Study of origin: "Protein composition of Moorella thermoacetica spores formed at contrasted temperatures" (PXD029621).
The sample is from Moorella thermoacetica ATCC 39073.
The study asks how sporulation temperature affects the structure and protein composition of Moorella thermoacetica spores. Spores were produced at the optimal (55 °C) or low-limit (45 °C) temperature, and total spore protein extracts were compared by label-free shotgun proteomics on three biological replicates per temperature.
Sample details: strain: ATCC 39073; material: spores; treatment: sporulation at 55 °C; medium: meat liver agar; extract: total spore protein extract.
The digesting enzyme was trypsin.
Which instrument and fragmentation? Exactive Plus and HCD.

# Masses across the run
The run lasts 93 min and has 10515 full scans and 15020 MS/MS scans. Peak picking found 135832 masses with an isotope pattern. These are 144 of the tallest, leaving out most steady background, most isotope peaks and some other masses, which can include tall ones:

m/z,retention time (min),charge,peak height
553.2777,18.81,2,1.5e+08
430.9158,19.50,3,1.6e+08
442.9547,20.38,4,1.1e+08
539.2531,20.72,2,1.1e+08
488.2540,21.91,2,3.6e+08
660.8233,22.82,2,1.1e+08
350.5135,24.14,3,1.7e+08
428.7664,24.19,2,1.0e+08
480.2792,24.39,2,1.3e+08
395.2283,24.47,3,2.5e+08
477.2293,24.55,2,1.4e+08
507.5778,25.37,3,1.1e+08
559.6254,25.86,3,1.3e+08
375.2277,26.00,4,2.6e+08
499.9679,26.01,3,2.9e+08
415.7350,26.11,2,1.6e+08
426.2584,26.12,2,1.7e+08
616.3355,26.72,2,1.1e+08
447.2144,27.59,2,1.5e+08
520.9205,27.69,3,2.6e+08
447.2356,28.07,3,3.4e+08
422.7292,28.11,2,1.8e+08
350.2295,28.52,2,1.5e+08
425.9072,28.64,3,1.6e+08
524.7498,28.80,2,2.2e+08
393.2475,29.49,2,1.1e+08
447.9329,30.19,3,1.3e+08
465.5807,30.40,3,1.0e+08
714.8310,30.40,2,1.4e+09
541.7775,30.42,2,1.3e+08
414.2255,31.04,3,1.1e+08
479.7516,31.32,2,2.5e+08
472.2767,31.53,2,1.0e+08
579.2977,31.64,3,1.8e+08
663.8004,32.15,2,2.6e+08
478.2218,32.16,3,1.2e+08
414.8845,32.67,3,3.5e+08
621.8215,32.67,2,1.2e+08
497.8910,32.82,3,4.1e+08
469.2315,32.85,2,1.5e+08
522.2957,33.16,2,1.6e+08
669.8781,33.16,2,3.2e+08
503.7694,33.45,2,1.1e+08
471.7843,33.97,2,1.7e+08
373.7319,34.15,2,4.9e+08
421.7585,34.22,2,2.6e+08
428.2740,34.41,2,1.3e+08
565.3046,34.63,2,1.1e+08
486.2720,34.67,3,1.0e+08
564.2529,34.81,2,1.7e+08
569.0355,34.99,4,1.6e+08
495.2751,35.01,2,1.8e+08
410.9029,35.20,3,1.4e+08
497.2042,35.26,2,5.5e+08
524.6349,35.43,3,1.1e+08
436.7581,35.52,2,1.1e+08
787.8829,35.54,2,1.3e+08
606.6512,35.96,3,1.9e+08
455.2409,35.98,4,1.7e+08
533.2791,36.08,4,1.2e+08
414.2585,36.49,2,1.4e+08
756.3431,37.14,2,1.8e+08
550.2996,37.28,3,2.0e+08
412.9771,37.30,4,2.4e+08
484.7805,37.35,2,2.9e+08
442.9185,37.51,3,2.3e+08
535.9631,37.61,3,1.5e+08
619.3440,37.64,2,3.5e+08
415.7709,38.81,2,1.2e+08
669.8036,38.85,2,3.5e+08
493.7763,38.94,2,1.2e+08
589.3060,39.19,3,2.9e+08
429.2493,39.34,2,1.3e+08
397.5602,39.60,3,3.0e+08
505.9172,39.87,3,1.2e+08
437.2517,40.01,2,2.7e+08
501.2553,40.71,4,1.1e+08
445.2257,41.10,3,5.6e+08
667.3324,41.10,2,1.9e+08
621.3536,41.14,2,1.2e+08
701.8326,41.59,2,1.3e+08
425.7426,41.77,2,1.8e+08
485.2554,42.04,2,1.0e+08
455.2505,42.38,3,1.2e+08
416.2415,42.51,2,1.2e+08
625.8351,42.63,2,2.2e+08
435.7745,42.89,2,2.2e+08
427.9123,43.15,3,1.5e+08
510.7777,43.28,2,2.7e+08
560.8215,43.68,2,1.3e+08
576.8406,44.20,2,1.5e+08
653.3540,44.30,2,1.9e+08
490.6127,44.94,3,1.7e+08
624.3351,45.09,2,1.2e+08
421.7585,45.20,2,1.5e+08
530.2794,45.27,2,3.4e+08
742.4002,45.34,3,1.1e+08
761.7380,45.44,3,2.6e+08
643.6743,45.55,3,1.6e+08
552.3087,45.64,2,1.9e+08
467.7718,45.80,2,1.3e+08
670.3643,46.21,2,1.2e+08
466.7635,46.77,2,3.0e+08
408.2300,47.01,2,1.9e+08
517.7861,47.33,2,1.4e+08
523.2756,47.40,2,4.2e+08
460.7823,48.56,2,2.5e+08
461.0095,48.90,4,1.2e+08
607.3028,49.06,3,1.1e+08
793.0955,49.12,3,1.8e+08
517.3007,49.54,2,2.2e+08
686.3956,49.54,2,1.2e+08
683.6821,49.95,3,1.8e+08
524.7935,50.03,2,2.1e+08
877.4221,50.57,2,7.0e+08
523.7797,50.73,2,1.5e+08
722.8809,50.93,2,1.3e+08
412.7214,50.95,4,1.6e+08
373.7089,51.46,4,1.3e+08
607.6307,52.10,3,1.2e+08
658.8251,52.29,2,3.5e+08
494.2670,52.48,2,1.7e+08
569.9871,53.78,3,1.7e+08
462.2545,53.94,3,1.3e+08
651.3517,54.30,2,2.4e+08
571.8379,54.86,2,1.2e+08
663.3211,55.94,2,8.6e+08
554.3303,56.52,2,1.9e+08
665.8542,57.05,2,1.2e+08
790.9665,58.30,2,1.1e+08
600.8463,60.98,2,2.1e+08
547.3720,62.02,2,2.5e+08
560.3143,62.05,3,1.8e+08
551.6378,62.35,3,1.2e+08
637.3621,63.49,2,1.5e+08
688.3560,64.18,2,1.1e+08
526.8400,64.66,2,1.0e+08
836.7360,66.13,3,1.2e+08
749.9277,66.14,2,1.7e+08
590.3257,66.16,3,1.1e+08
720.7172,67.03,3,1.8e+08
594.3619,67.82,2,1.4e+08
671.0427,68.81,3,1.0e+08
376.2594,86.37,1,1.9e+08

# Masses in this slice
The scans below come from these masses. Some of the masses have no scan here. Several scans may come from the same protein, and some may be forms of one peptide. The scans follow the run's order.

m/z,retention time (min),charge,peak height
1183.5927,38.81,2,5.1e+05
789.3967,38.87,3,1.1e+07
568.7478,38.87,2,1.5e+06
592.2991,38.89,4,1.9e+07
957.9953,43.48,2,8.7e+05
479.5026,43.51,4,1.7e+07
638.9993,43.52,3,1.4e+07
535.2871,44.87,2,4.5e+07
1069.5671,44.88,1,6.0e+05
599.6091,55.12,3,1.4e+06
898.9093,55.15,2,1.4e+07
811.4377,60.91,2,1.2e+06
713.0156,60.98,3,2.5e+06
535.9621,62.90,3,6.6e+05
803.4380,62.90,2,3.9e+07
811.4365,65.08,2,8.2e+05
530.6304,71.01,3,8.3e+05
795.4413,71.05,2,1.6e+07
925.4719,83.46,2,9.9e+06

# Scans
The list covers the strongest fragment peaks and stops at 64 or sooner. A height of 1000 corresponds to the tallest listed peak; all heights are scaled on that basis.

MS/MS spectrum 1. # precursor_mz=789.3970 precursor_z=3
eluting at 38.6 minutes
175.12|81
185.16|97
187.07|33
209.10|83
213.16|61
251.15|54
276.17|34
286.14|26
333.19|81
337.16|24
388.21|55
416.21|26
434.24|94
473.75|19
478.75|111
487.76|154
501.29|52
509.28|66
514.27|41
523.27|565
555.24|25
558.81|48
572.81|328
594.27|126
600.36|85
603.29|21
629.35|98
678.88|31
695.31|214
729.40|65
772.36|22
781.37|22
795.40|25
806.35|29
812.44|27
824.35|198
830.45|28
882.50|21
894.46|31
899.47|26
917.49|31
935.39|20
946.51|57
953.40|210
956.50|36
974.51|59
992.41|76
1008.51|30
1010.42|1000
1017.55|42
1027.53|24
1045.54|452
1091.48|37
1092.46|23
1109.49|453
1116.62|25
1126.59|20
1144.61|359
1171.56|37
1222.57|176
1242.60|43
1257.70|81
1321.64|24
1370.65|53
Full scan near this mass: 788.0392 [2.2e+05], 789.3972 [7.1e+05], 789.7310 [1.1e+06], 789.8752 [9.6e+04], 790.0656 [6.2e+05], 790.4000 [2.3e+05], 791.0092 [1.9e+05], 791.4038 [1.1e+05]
Possible peptides:
#1 LHHLVETSGAVIVGEETC[Carbamidomethyl]TGTR - 99%
From: 2-hydroxyglutaryl-CoA dehydratase, D-component (Moth_1418, Q2RIK8)
Matched peaks: y1+ (175.12) | LV-CO internal (185.16) | GE internal (187.07) | LV internal (213.16) | b2+ (251.15) | y2+ (276.17) | VGE internal (286.14) | y3+ (333.19) | b3+ (388.21) | y4+ (434.24) | b9-H2O++ (478.75) | b9++ (487.76) | b4+ (501.29) | b10-H2O++ (514.27) | b10++ (523.27) | y10++ (555.24) | b11++ (572.81) | y5+ (594.27) | b5+ (600.36) | b12++ (629.35) | b13++ (678.88) | y6+ (695.31) | b6+ (729.40) | y7-H2O+ (806.35) | b7-H2O+ (812.44) | y7+ (824.35) | b7+ (830.45) | b8-H2O+ (899.47) | b8+ (917.49) | y8-H2O+ (935.39) | a9+ (946.51) | y8+ (953.40) | b9-H2O+ (956.50) | b9+ (974.51) | y9-H2O+ (992.41) | y9+ (1010.42) | a10+ (1017.55) | b10-H2O+ (1027.53) | b10+ (1045.54) | y10-H2O+ (1091.48) | y10-NH3+ (1092.46) | y10+ (1109.49) | b11-H2O+ (1126.59) | b11+ (1144.61) | y11+ (1222.57) | b12+ (1257.70) | y12+ (1321.64)

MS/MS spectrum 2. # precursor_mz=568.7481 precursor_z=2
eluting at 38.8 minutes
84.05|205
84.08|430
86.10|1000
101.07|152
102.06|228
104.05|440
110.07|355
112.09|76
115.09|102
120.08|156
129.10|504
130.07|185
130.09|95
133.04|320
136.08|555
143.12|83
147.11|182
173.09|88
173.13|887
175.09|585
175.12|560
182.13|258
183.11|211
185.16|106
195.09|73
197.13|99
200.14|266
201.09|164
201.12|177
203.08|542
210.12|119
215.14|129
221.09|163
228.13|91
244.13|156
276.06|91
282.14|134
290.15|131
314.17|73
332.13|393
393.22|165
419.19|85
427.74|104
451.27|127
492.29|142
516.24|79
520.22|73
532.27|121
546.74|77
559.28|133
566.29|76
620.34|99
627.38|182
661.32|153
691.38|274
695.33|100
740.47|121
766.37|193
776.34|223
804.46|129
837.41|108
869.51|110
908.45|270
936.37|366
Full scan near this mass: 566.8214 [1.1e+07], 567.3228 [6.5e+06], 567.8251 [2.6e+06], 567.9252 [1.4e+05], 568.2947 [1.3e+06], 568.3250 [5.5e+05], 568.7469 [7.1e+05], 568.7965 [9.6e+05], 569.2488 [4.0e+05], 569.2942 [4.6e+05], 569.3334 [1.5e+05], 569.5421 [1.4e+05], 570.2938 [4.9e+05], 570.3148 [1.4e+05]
Possible peptides:
#1 SLC[Carbamidomethyl]DELEDR - 99%
From: 2-hydroxyglutaryl-CoA dehydratase, D-component (Moth_1418, Q2RIK8)
Matched peaks: Imm-E-H2O (84.05) | Imm-L/I (86.10) | Imm-E (102.06) | Imm-R-NH3 (112.09) | Imm-C(cam) (133.04) | a2+ (173.13) | y1+ (175.12) | b2-H2O+ (183.11) | b2+ (201.12) | y2+ (290.15) | y3+ (419.19) | y4+ (532.27) | y5+ (661.32) | y6+ (776.34) | y7+ (936.37)

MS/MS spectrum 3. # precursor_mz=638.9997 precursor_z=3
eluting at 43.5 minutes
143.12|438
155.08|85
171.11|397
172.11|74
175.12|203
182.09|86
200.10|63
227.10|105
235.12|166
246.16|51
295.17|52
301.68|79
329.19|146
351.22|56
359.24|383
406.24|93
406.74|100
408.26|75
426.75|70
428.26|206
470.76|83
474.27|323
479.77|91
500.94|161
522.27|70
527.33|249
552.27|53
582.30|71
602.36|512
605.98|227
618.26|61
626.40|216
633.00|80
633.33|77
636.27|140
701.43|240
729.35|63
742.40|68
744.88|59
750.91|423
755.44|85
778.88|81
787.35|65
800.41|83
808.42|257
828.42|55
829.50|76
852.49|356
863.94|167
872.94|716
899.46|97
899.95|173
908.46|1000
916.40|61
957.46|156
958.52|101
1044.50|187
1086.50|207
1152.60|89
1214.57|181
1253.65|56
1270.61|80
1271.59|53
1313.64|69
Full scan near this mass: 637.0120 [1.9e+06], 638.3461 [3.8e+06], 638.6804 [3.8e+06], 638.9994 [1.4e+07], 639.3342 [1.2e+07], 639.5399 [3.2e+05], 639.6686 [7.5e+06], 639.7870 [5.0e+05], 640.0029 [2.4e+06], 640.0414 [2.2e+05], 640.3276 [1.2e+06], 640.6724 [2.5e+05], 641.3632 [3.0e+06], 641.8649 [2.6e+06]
Possible peptides:
#1 VAEDGRTVEEQVKDLAR - 99%
From: 2-hydroxyglutaryl-CoA dehydratase, D-component (Moth_1418, Q2RIK8)
Matched peaks: a2+ (143.12) | b2+ (171.11) | y1+ (175.12) | y2+ (246.16) | y5++ (301.68) | y6++ (351.22) | y3+ (359.24) | y7-H2O++ (406.24) | y7-NH3++ (406.74) | y8-H2O++ (470.76) | y4+ (474.27) | y8++ (479.77) | y15+++ (582.30) | y5+ (602.36) | y16+++ (605.98) | parent-H2O+++ (633.00) | parent-NH3+++ (633.33) | y6+ (701.43) | b7+ (729.35) | y13-NH3++ (742.40) | y13++ (750.91) | b14++ (778.88) | y14++ (808.42) | b8+ (828.42) | y15-H2O++ (863.94) | y15++ (872.94) | y16-H2O++ (899.46) | y16-NH3++ (899.95) | y16++ (908.46) | b9+ (957.46) | y8+ (958.52) | b10+ (1086.50) | b11+ (1214.57) | b12+ (1313.64)

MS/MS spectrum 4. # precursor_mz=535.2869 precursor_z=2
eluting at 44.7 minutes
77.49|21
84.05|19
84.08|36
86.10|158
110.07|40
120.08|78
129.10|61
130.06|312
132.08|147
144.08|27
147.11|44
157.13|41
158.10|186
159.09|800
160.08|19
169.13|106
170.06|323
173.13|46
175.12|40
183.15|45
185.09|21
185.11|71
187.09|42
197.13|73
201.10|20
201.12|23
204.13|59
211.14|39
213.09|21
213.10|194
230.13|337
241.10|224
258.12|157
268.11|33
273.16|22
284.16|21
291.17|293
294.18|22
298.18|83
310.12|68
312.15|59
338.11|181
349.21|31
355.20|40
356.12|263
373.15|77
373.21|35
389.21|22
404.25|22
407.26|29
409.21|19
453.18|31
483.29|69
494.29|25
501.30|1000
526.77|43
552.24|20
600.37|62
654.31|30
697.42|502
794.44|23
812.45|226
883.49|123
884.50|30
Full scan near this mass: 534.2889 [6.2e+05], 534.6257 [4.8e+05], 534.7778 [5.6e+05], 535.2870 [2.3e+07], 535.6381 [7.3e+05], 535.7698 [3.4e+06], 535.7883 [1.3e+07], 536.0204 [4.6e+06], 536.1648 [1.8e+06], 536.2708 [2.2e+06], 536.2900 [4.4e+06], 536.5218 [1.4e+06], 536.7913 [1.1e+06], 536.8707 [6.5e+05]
Possible peptides:
#1 WADPVPISGK - 99%
From: 2-hydroxyglutaryl-CoA dehydratase, D-component (Moth_1418, Q2RIK8)
Matched peaks: Imm-K-NH3 (84.08) | Imm-L/I (86.10) | y1-H2O+ (129.10) | y1+ (147.11) | Imm-W (159.09) | PV-CO internal (169.13) | IS-CO internal (173.13) | PI-CO internal (183.15) | DP-CO internal (185.09) | PV internal (197.13) | IS internal (201.12) | y2+ (204.13) | PI internal (211.14) | DP internal (213.09) | a2+ (230.13) | b2+ (258.12) | y3-H2O+ (273.16) | y3+ (291.17) | PVP internal (294.18) | PIS internal (298.18) | DPV internal (312.15) | y7++ (349.21) | PISG internal (355.20) | b3+ (373.15) | y4+ (404.25) | PVPI internal (407.26) | DPVP internal (409.21) | y5-H2O+ (483.29) | PVPIS internal (494.29) | y5+ (501.30) | parent-NH3++ (526.77) | y6+ (600.37) | y7+ (697.42) | y8-H2O+ (794.44) | y8+ (812.45) | y9+ (883.49)

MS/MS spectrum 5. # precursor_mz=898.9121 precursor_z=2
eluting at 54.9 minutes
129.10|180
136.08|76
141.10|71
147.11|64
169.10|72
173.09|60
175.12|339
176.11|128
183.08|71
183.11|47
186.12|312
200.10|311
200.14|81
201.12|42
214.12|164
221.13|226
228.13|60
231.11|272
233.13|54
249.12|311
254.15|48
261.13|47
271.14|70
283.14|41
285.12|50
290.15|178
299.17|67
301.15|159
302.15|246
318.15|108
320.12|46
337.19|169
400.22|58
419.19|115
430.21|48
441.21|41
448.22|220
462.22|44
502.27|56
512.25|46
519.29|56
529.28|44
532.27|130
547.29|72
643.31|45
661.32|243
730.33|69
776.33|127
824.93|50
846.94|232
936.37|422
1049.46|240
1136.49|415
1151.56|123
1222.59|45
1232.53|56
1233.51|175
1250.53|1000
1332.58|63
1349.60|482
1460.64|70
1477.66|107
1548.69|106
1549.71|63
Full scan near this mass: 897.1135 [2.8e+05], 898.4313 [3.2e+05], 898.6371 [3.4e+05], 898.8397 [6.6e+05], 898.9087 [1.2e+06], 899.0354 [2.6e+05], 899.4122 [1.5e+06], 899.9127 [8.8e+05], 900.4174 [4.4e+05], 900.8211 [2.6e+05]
Compared with scan 2, the neutral mass is about 660.33 Da heavier. Recurring here: that scan's y1+, y2+, y3+, y4+, y5+, y6+ and y7+.
Possible peptides:
#1 FTAQVNSLC[Carbamidomethyl]DELEDR - 99%
From: 2-hydroxyglutaryl-CoA dehydratase, D-component (Moth_1418, Q2RIK8)
Matched peaks: TA internal (173.09) | y1+ (175.12) | SL-H2O internal (183.11) | VN-CO internal (186.12) | AQ internal (200.10) | QV-CO internal (200.14) | SL internal (201.12) | VN internal (214.12) | a2+ (221.13) | QV internal (228.13) | b2-H2O+ (231.11) | b2+ (249.12) | TAQ-H2O internal (283.14) | y2+ (290.15) | AQV internal (299.17) | TAQ internal (301.15) | b3-H2O+ (302.15) | TAQV internal (400.22) | y3+ (419.19) | b4-H2O+ (430.21) | b4+ (448.22) | a5+ (519.29) | b5-H2O+ (529.28) | y4+ (532.27) | b5+ (547.29) | y5-H2O+ (643.31) | y5+ (661.32) | y12-H2O++ (730.33) | y6+ (776.33) | y7+ (936.37) | y8+ (1049.46) | y10-H2O+ (1232.53) | y10-NH3+ (1233.51) | y10+ (1250.53) | y11-NH3+ (1332.58) | y11+ (1349.60) | y12-NH3+ (1460.64) | y12+ (1477.66) | y13+ (1548.69)

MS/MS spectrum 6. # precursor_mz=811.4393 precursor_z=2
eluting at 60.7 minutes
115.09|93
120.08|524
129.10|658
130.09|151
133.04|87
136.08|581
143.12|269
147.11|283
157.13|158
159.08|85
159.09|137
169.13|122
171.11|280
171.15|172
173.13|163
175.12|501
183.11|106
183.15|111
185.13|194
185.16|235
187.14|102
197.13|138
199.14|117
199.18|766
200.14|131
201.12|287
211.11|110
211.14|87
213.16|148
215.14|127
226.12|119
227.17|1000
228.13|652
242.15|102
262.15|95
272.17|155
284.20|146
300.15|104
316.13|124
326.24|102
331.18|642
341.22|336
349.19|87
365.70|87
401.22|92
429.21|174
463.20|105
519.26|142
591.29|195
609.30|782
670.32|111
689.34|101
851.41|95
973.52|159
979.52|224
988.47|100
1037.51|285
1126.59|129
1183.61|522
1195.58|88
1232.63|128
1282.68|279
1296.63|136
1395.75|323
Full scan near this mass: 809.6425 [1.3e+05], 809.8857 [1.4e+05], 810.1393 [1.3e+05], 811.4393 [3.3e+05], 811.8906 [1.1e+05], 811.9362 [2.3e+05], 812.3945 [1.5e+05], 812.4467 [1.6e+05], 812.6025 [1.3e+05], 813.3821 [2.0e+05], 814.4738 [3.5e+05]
Possible peptides:
#1 ILVTGTPM[Oxidation]ALPYW[Oxidation]K - 90%
From: 2-hydroxyglutaryl-CoA dehydratase, D-component (Moth_1418, Q2RIK8)
Matched peaks: y1-H2O+ (129.10) | y1-NH3+ (130.09) | Imm-Y (136.08) | y1+ (147.11) | Imm-W (159.09) | a2+ (199.18) | b2+ (227.17) | PM[Oxidation]A internal (316.13) | b3+ (326.24) | y2-H2O+ (331.18) | y2+ (349.19) | PM[Oxidation]AL internal (429.21) | PYW[Oxidation] internal (463.20) | y8++ (519.26) | y4-H2O+ (591.29) | y4+ (609.30) | PM[Oxidation]ALPY internal (689.34) | y8+ (1037.51) | y10+ (1195.58) | y11-CH4SO+ (1232.63) | y11+ (1296.63)

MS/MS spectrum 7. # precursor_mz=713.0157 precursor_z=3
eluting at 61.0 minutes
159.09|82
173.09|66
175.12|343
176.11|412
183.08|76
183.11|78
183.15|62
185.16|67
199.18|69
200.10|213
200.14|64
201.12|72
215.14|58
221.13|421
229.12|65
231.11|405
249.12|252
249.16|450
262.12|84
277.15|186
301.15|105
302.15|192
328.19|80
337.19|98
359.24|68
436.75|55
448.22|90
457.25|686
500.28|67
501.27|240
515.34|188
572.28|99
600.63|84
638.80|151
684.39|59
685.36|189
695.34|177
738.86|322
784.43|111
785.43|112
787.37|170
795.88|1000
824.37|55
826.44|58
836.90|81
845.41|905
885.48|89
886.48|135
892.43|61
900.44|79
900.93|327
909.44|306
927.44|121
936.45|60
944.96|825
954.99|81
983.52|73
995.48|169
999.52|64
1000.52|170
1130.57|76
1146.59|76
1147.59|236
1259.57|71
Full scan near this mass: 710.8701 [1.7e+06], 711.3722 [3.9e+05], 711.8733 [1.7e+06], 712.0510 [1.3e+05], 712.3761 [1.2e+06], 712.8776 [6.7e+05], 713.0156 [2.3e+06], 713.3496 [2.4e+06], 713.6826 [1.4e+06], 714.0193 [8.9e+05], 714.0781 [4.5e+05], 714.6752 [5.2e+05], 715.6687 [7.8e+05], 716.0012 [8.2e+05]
Compared with scan 5, the neutral mass is about 340.22 Da heavier. Recurring here: scan 5's b2+, b4+ and y1+.
Possible peptides:
#1 FTAQVNSLC[Carbamidomethyl]DELEDRIAR - 99%
From: 2-hydroxyglutaryl-CoA dehydratase, D-component (Moth_1418, Q2RIK8)
Matched peaks: TA internal (173.09) | y1+ (175.12) | SL-H2O internal (183.11) | AQ internal (200.10) | SL internal (201.12) | a2+ (221.13) | b2-H2O+ (231.11) | b2+ (249.12) | TAQ internal (301.15) | b3-H2O+ (302.15) | y3+ (359.24) | y7++ (436.75) | b4+ (448.22) | y8++ (501.27) | y4+ (515.34) | y10++ (638.80) | y11++ (695.34) | y12++ (738.86) | y13-NH3++ (787.37) | y13++ (795.88) | y14-NH3++ (836.90) | y14++ (845.41) | y15-H2O++ (900.44) | y15-NH3++ (900.93) | y15++ (909.44) | y16-NH3++ (936.45) | y16++ (944.96) | y8-H2O+ (983.52) | y17++ (995.48) | y10-NH3+ (1259.57)
Probably co-isolated: YIFNTVLDPQGR, 2+, precursor 711.87. Ions: b2+ (277.15) | y4+ (457.25) | y5+ (572.28) | y6+ (685.36) | y7+ (784.43) | y8+ (885.48) | y9+ (999.52) | y10+ (1146.59)

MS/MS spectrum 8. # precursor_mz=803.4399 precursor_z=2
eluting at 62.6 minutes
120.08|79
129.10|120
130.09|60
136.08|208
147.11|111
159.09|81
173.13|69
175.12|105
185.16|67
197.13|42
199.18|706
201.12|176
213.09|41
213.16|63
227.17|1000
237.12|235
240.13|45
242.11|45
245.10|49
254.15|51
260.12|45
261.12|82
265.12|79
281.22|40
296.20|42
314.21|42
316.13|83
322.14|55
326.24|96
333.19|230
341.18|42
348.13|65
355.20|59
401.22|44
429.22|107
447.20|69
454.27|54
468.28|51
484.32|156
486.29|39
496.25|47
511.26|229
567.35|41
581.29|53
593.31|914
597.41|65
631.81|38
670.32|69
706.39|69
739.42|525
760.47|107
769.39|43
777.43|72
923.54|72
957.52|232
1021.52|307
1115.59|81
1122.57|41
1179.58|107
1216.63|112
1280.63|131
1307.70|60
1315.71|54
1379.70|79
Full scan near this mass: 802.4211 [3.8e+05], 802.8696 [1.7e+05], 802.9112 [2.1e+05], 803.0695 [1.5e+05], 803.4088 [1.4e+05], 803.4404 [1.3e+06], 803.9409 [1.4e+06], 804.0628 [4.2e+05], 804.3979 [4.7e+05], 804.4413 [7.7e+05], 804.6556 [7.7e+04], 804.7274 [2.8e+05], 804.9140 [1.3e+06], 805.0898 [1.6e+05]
Compared with scan 6, the neutral mass is about 16.00 Da lighter. Shared peaks include scan 6's b2+, b3+ and y1+. Moved by the same mass, divided by the ion's charge: that scan's y2+ to 333.19, y4+ to 593.31, y8+ to 1021.52, y8++ to 511.26, y10+ to 1179.58.
Possible peptides:
#1 ILVTGTPM[Oxidation]ALPYWK - 99%
From: 2-hydroxyglutaryl-CoA dehydratase, D-component (Moth_1418, Q2RIK8)
Matched peaks: y1-H2O+ (129.10) | y1-NH3+ (130.09) | Imm-Y (136.08) | y1+ (147.11) | Imm-W (159.09) | VT-CO internal (173.13) | LV-CO internal (185.16) | a2+ (199.18) | VT internal (201.12) | LV internal (213.16) | b2+ (227.17) | TGT-H2O internal (242.11) | PM[Oxidation] internal (245.10) | TGT internal (260.12) | PY internal (261.12) | LVT-H2O internal (296.20) | LVT internal (314.21) | PM[Oxidation]A internal (316.13) | b3+ (326.24) | y2+ (333.19) | PM[Oxidation]AL internal (429.22) | PYW internal (447.20) | y3+ (496.25) | y8++ (511.26) | b6-H2O+ (567.35) | y10-H2O++ (581.29) | y4+ (593.31) | y11-H2O++ (631.81) | y5+ (706.39) | y6+ (777.43) | y8-CH4SO+ (957.52) | y8+ (1021.52) | y10-CH4SO+ (1115.59) | y9+ (1122.57) | y10+ (1179.58) | y11-CH4SO+ (1216.63) | y11+ (1280.63) | y12+ (1379.70)

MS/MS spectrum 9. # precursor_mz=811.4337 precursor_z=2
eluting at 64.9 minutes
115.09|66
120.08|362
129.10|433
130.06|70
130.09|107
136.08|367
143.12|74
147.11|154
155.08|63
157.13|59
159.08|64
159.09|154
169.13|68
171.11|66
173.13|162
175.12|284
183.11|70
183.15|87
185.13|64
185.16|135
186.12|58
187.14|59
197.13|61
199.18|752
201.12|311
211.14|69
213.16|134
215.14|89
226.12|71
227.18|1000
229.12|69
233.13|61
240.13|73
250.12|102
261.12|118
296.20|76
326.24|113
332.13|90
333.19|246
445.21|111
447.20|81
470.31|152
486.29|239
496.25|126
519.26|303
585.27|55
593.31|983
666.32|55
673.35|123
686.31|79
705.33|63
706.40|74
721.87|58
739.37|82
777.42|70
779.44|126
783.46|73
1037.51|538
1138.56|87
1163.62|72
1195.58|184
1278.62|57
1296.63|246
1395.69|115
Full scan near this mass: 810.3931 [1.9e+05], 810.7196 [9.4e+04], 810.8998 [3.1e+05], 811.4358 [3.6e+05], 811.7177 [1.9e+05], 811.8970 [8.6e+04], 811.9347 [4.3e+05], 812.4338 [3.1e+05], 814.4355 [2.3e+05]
The same precursor as scan 6, but 4 min later. A modification may sit on another residue here, which would move the fragments between the two sites. Shared peaks include scan 6's b2+, b3+, y1+, y8+, y8++, y10+ and y11+.
Possible peptides:
#1 ILVTGTPM[Dioxidation]ALPYWK - 90%
From: 2-hydroxyglutaryl-CoA dehydratase, D-component (Moth_1418, Q2RIK8)
Matched peaks: y1-H2O+ (129.10) | y1-NH3+ (130.09) | Imm-Y (136.08) | y1+ (147.11) | AL-CO internal (157.13) | TG internal (159.08) | Imm-W (159.09) | VT-CO internal (173.13) | VT-H2O internal (183.11) | LP-CO internal (183.15) | AL internal (185.13) | LV-CO internal (185.16) | a2+ (199.18) | VT internal (201.12) | LP internal (211.14) | LV internal (213.16) | b2+ (227.18) | PY-CO internal (233.13) | PY internal (261.12) | b3+ (326.24) | PM[Dioxidation]A internal (332.13) | y2+ (333.19) | PM[Dioxidation]AL internal (445.21) | PYW internal (447.20) | y3+ (496.25) | y8++ (519.26) | y4+ (593.31) | PM[Dioxidation]ALPY internal (705.33) | y6+ (777.42) | y8+ (1037.51) | y9+ (1138.56) | y10+ (1195.58) | y11-H2O+ (1278.62) | y11+ (1296.63) | y12+ (1395.69)

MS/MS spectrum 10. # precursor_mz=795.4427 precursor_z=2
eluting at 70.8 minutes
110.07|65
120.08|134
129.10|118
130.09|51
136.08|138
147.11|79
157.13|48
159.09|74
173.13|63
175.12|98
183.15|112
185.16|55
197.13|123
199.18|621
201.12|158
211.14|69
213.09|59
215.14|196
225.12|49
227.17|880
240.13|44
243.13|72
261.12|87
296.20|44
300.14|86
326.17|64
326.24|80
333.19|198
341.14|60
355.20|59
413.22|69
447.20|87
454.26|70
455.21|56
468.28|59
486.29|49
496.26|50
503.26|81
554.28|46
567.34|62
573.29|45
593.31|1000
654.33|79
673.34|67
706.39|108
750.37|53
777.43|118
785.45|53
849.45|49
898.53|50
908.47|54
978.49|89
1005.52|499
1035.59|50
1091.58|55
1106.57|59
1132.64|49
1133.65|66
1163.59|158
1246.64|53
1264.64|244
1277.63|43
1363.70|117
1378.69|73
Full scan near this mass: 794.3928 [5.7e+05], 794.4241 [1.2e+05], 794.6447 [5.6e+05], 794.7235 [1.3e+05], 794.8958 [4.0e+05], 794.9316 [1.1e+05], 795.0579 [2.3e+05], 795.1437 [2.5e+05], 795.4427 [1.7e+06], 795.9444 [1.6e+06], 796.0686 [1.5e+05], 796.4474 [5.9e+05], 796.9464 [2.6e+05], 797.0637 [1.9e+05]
Compared with scan 8, this peptide measures about 15.99 Da lighter. Recurring here: scan 8's b2+, b3+, y1+, y2+, y3+, y4+, y5+ and y6+. Shifted by that mass, divided by the ion's charge: that scan's y8+ to 1005.52, y8++ to 503.26, y9+ to 1106.57, y10+ to 1163.59, y11+ to 1264.64.
Possible peptides:
#1 ILVTGTPMALPYWK - 99%
From: 2-hydroxyglutaryl-CoA dehydratase, D-component (Moth_1418, Q2RIK8)
Matched peaks: y1-H2O+ (129.10) | y1-NH3+ (130.09) | Imm-Y (136.08) | y1+ (147.11) | Imm-W (159.09) | VT-CO internal (173.13) | LP-CO internal (183.15) | a2+ (199.18) | VT internal (201.12) | LP internal (211.14) | b2+ (227.17) | PY internal (261.12) | PMA internal (300.14) | b3+ (326.24) | y2+ (333.19) | PMAL internal (413.22) | PYW internal (447.20) | y3+ (496.26) | y8++ (503.26) | y10-H2O++ (573.29) | y4+ (593.31) | y5+ (706.39) | y6+ (777.43) | y7+ (908.47) | y8+ (1005.52) | y9+ (1106.57) | y10+ (1163.59) | y11-H2O+ (1246.64) | y11+ (1264.64) | y12+ (1363.70)

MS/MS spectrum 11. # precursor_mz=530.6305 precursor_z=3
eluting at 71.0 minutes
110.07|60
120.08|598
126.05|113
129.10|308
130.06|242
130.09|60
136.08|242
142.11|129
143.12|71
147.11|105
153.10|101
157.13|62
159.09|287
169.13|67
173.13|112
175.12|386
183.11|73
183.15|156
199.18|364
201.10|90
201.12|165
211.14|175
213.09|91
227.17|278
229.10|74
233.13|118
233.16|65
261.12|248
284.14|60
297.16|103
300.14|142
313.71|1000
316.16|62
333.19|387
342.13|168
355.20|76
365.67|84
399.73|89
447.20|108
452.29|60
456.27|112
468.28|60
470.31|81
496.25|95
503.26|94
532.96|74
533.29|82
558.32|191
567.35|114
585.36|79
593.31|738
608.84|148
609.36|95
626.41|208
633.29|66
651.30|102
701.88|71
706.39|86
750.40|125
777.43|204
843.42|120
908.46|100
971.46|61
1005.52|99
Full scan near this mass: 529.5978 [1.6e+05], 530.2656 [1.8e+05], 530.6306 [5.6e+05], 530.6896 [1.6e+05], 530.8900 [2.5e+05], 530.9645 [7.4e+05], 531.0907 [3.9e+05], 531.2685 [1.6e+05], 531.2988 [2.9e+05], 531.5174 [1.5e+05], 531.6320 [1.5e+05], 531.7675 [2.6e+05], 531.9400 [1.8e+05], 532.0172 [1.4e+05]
Same neutral mass as scan 10, at another charge and at about the same time. Recurring here: that scan's y2+, y3+, y4+, y5+, y6+, y7+, y8+ and y8++.
Possible peptides:
#1 ILVTGTPMALPYWK - 99%
From: 2-hydroxyglutaryl-CoA dehydratase, D-component (Moth_1418, Q2RIK8)
Matched peaks: y1-H2O+ (129.10) | y1-NH3+ (130.09) | Imm-Y (136.08) | y1+ (147.11) | Imm-W (159.09) | a2+ (199.18) | b2+ (227.17) | y4++ (297.16) | PMA internal (300.14) | y2-NH3+ (316.16) | y2+ (333.19) | PYW internal (447.20) | y3+ (496.25) | y8++ (503.26) | b6-H2O+ (567.35) | b6+ (585.36) | y4+ (593.31) | y5+ (706.39) | y6+ (777.43) | y7+ (908.46) | y8+ (1005.52)

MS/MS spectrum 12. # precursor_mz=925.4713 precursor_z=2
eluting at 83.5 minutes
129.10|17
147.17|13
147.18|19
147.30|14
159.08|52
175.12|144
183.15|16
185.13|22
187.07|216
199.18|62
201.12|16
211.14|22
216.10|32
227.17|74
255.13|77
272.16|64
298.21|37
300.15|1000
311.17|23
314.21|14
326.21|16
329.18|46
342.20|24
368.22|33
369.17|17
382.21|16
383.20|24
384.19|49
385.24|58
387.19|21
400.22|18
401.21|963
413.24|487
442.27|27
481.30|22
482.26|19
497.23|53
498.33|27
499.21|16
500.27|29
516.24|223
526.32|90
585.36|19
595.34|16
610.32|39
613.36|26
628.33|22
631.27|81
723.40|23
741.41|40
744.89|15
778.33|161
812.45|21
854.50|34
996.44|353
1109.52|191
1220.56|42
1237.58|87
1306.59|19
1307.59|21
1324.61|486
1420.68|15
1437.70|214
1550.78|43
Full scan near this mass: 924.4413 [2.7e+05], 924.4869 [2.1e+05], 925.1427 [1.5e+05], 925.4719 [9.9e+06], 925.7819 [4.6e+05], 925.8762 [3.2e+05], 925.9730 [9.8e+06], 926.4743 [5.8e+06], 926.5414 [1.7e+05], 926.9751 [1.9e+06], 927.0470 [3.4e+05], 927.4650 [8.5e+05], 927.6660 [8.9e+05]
Possible peptides:
#1 DALLISQLAFFDDPER - 99%
From: 2-hydroxyglutaryl-CoA dehydratase, D-component (Moth_1418, Q2RIK8)
Matched peaks: a2+ (159.08) | y1+ (175.12) | AL internal (185.13) | b2+ (187.07) | LL-CO internal (199.18) | IS internal (201.12) | SQ internal (216.10) | LL internal (227.17) | a3+ (272.16) | ALL internal (298.21) | b3+ (300.15) | ISQ-H2O internal (311.17) | LIS internal (314.21) | ISQ internal (329.18) | y3-H2O+ (383.20) | y3-NH3+ (384.19) | a4+ (385.24) | SQLA internal (400.22) | y3+ (401.21) | b4+ (413.24) | LISQ internal (442.27) | a5+ (498.33) | y4-NH3+ (499.21) | y4+ (516.24) | b5+ (526.32) | a6+ (585.36) | b6-H2O+ (595.34) | b6+ (613.36) | y5+ (631.27) | b7-H2O+ (723.40) | b7+ (741.41) | y6+ (778.33) | b8+ (854.50) | y8+ (996.44) | y9+ (1109.52) | y10-NH3+ (1220.56) | y10+ (1237.58) | y11-H2O+ (1306.59) | y11-NH3+ (1307.59) | y11+ (1324.61) | y12-NH3+ (1420.68) | y12+ (1437.70) | y13+ (1550.78)

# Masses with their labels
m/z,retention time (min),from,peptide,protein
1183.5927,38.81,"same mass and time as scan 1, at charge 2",LHHLVETSGAVIVGEETC[Carbamidomethyl]TGTR,"2-hydroxyglutaryl-CoA dehydratase, D-component (Q2RIK8)"
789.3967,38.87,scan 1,LHHLVETSGAVIVGEETC[Carbamidomethyl]TGTR,"2-hydroxyglutaryl-CoA dehydratase, D-component (Q2RIK8)"
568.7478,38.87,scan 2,SLC[Carbamidomethyl]DELEDR,"2-hydroxyglutaryl-CoA dehydratase, D-component (Q2RIK8)"
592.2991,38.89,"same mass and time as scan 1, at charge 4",LHHLVETSGAVIVGEETC[Carbamidomethyl]TGTR,"2-hydroxyglutaryl-CoA dehydratase, D-component (Q2RIK8)"
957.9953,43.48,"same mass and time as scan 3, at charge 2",VAEDGRTVEEQVKDLAR,"2-hydroxyglutaryl-CoA dehydratase, D-component (Q2RIK8)"
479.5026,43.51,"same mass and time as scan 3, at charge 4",VAEDGRTVEEQVKDLAR,"2-hydroxyglutaryl-CoA dehydratase, D-component (Q2RIK8)"
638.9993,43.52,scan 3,VAEDGRTVEEQVKDLAR,"2-hydroxyglutaryl-CoA dehydratase, D-component (Q2RIK8)"
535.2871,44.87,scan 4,WADPVPISGK,"2-hydroxyglutaryl-CoA dehydratase, D-component (Q2RIK8)"
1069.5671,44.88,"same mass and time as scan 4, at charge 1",WADPVPISGK,"2-hydroxyglutaryl-CoA dehydratase, D-component (Q2RIK8)"
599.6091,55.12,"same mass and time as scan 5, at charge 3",FTAQVNSLC[Carbamidomethyl]DELEDR,"2-hydroxyglutaryl-CoA dehydratase, D-component (Q2RIK8)"
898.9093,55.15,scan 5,FTAQVNSLC[Carbamidomethyl]DELEDR,"2-hydroxyglutaryl-CoA dehydratase, D-component (Q2RIK8)"
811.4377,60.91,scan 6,ILVTGTPM[Oxidation]ALPYW[Oxidation]K,"2-hydroxyglutaryl-CoA dehydratase, D-component (Q2RIK8)"
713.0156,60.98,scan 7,FTAQVNSLC[Carbamidomethyl]DELEDRIAR,"2-hydroxyglutaryl-CoA dehydratase, D-component (Q2RIK8)"
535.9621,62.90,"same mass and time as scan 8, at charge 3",ILVTGTPM[Oxidation]ALPYWK,"2-hydroxyglutaryl-CoA dehydratase, D-component (Q2RIK8)"
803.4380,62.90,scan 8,ILVTGTPM[Oxidation]ALPYWK,"2-hydroxyglutaryl-CoA dehydratase, D-component (Q2RIK8)"
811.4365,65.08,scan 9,ILVTGTPM[Dioxidation]ALPYWK,"2-hydroxyglutaryl-CoA dehydratase, D-component (Q2RIK8)"
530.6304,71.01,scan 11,ILVTGTPMALPYWK,"2-hydroxyglutaryl-CoA dehydratase, D-component (Q2RIK8)"
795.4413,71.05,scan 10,ILVTGTPMALPYWK,"2-hydroxyglutaryl-CoA dehydratase, D-component (Q2RIK8)"
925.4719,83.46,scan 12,DALLISQLAFFDDPER,"2-hydroxyglutaryl-CoA dehydratase, D-component (Q2RIK8)"

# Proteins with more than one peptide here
- Scans 1, 2, 3, 4, 5, 6, 7, 8, 9, 10, 11 and 12: 8 peptides of 2-hydroxyglutaryl-CoA dehydratase, D-component (Moth_1418, Q2RIK8). These scans cover residues 235-278, 290-325 and 331-347 of its 436 residues.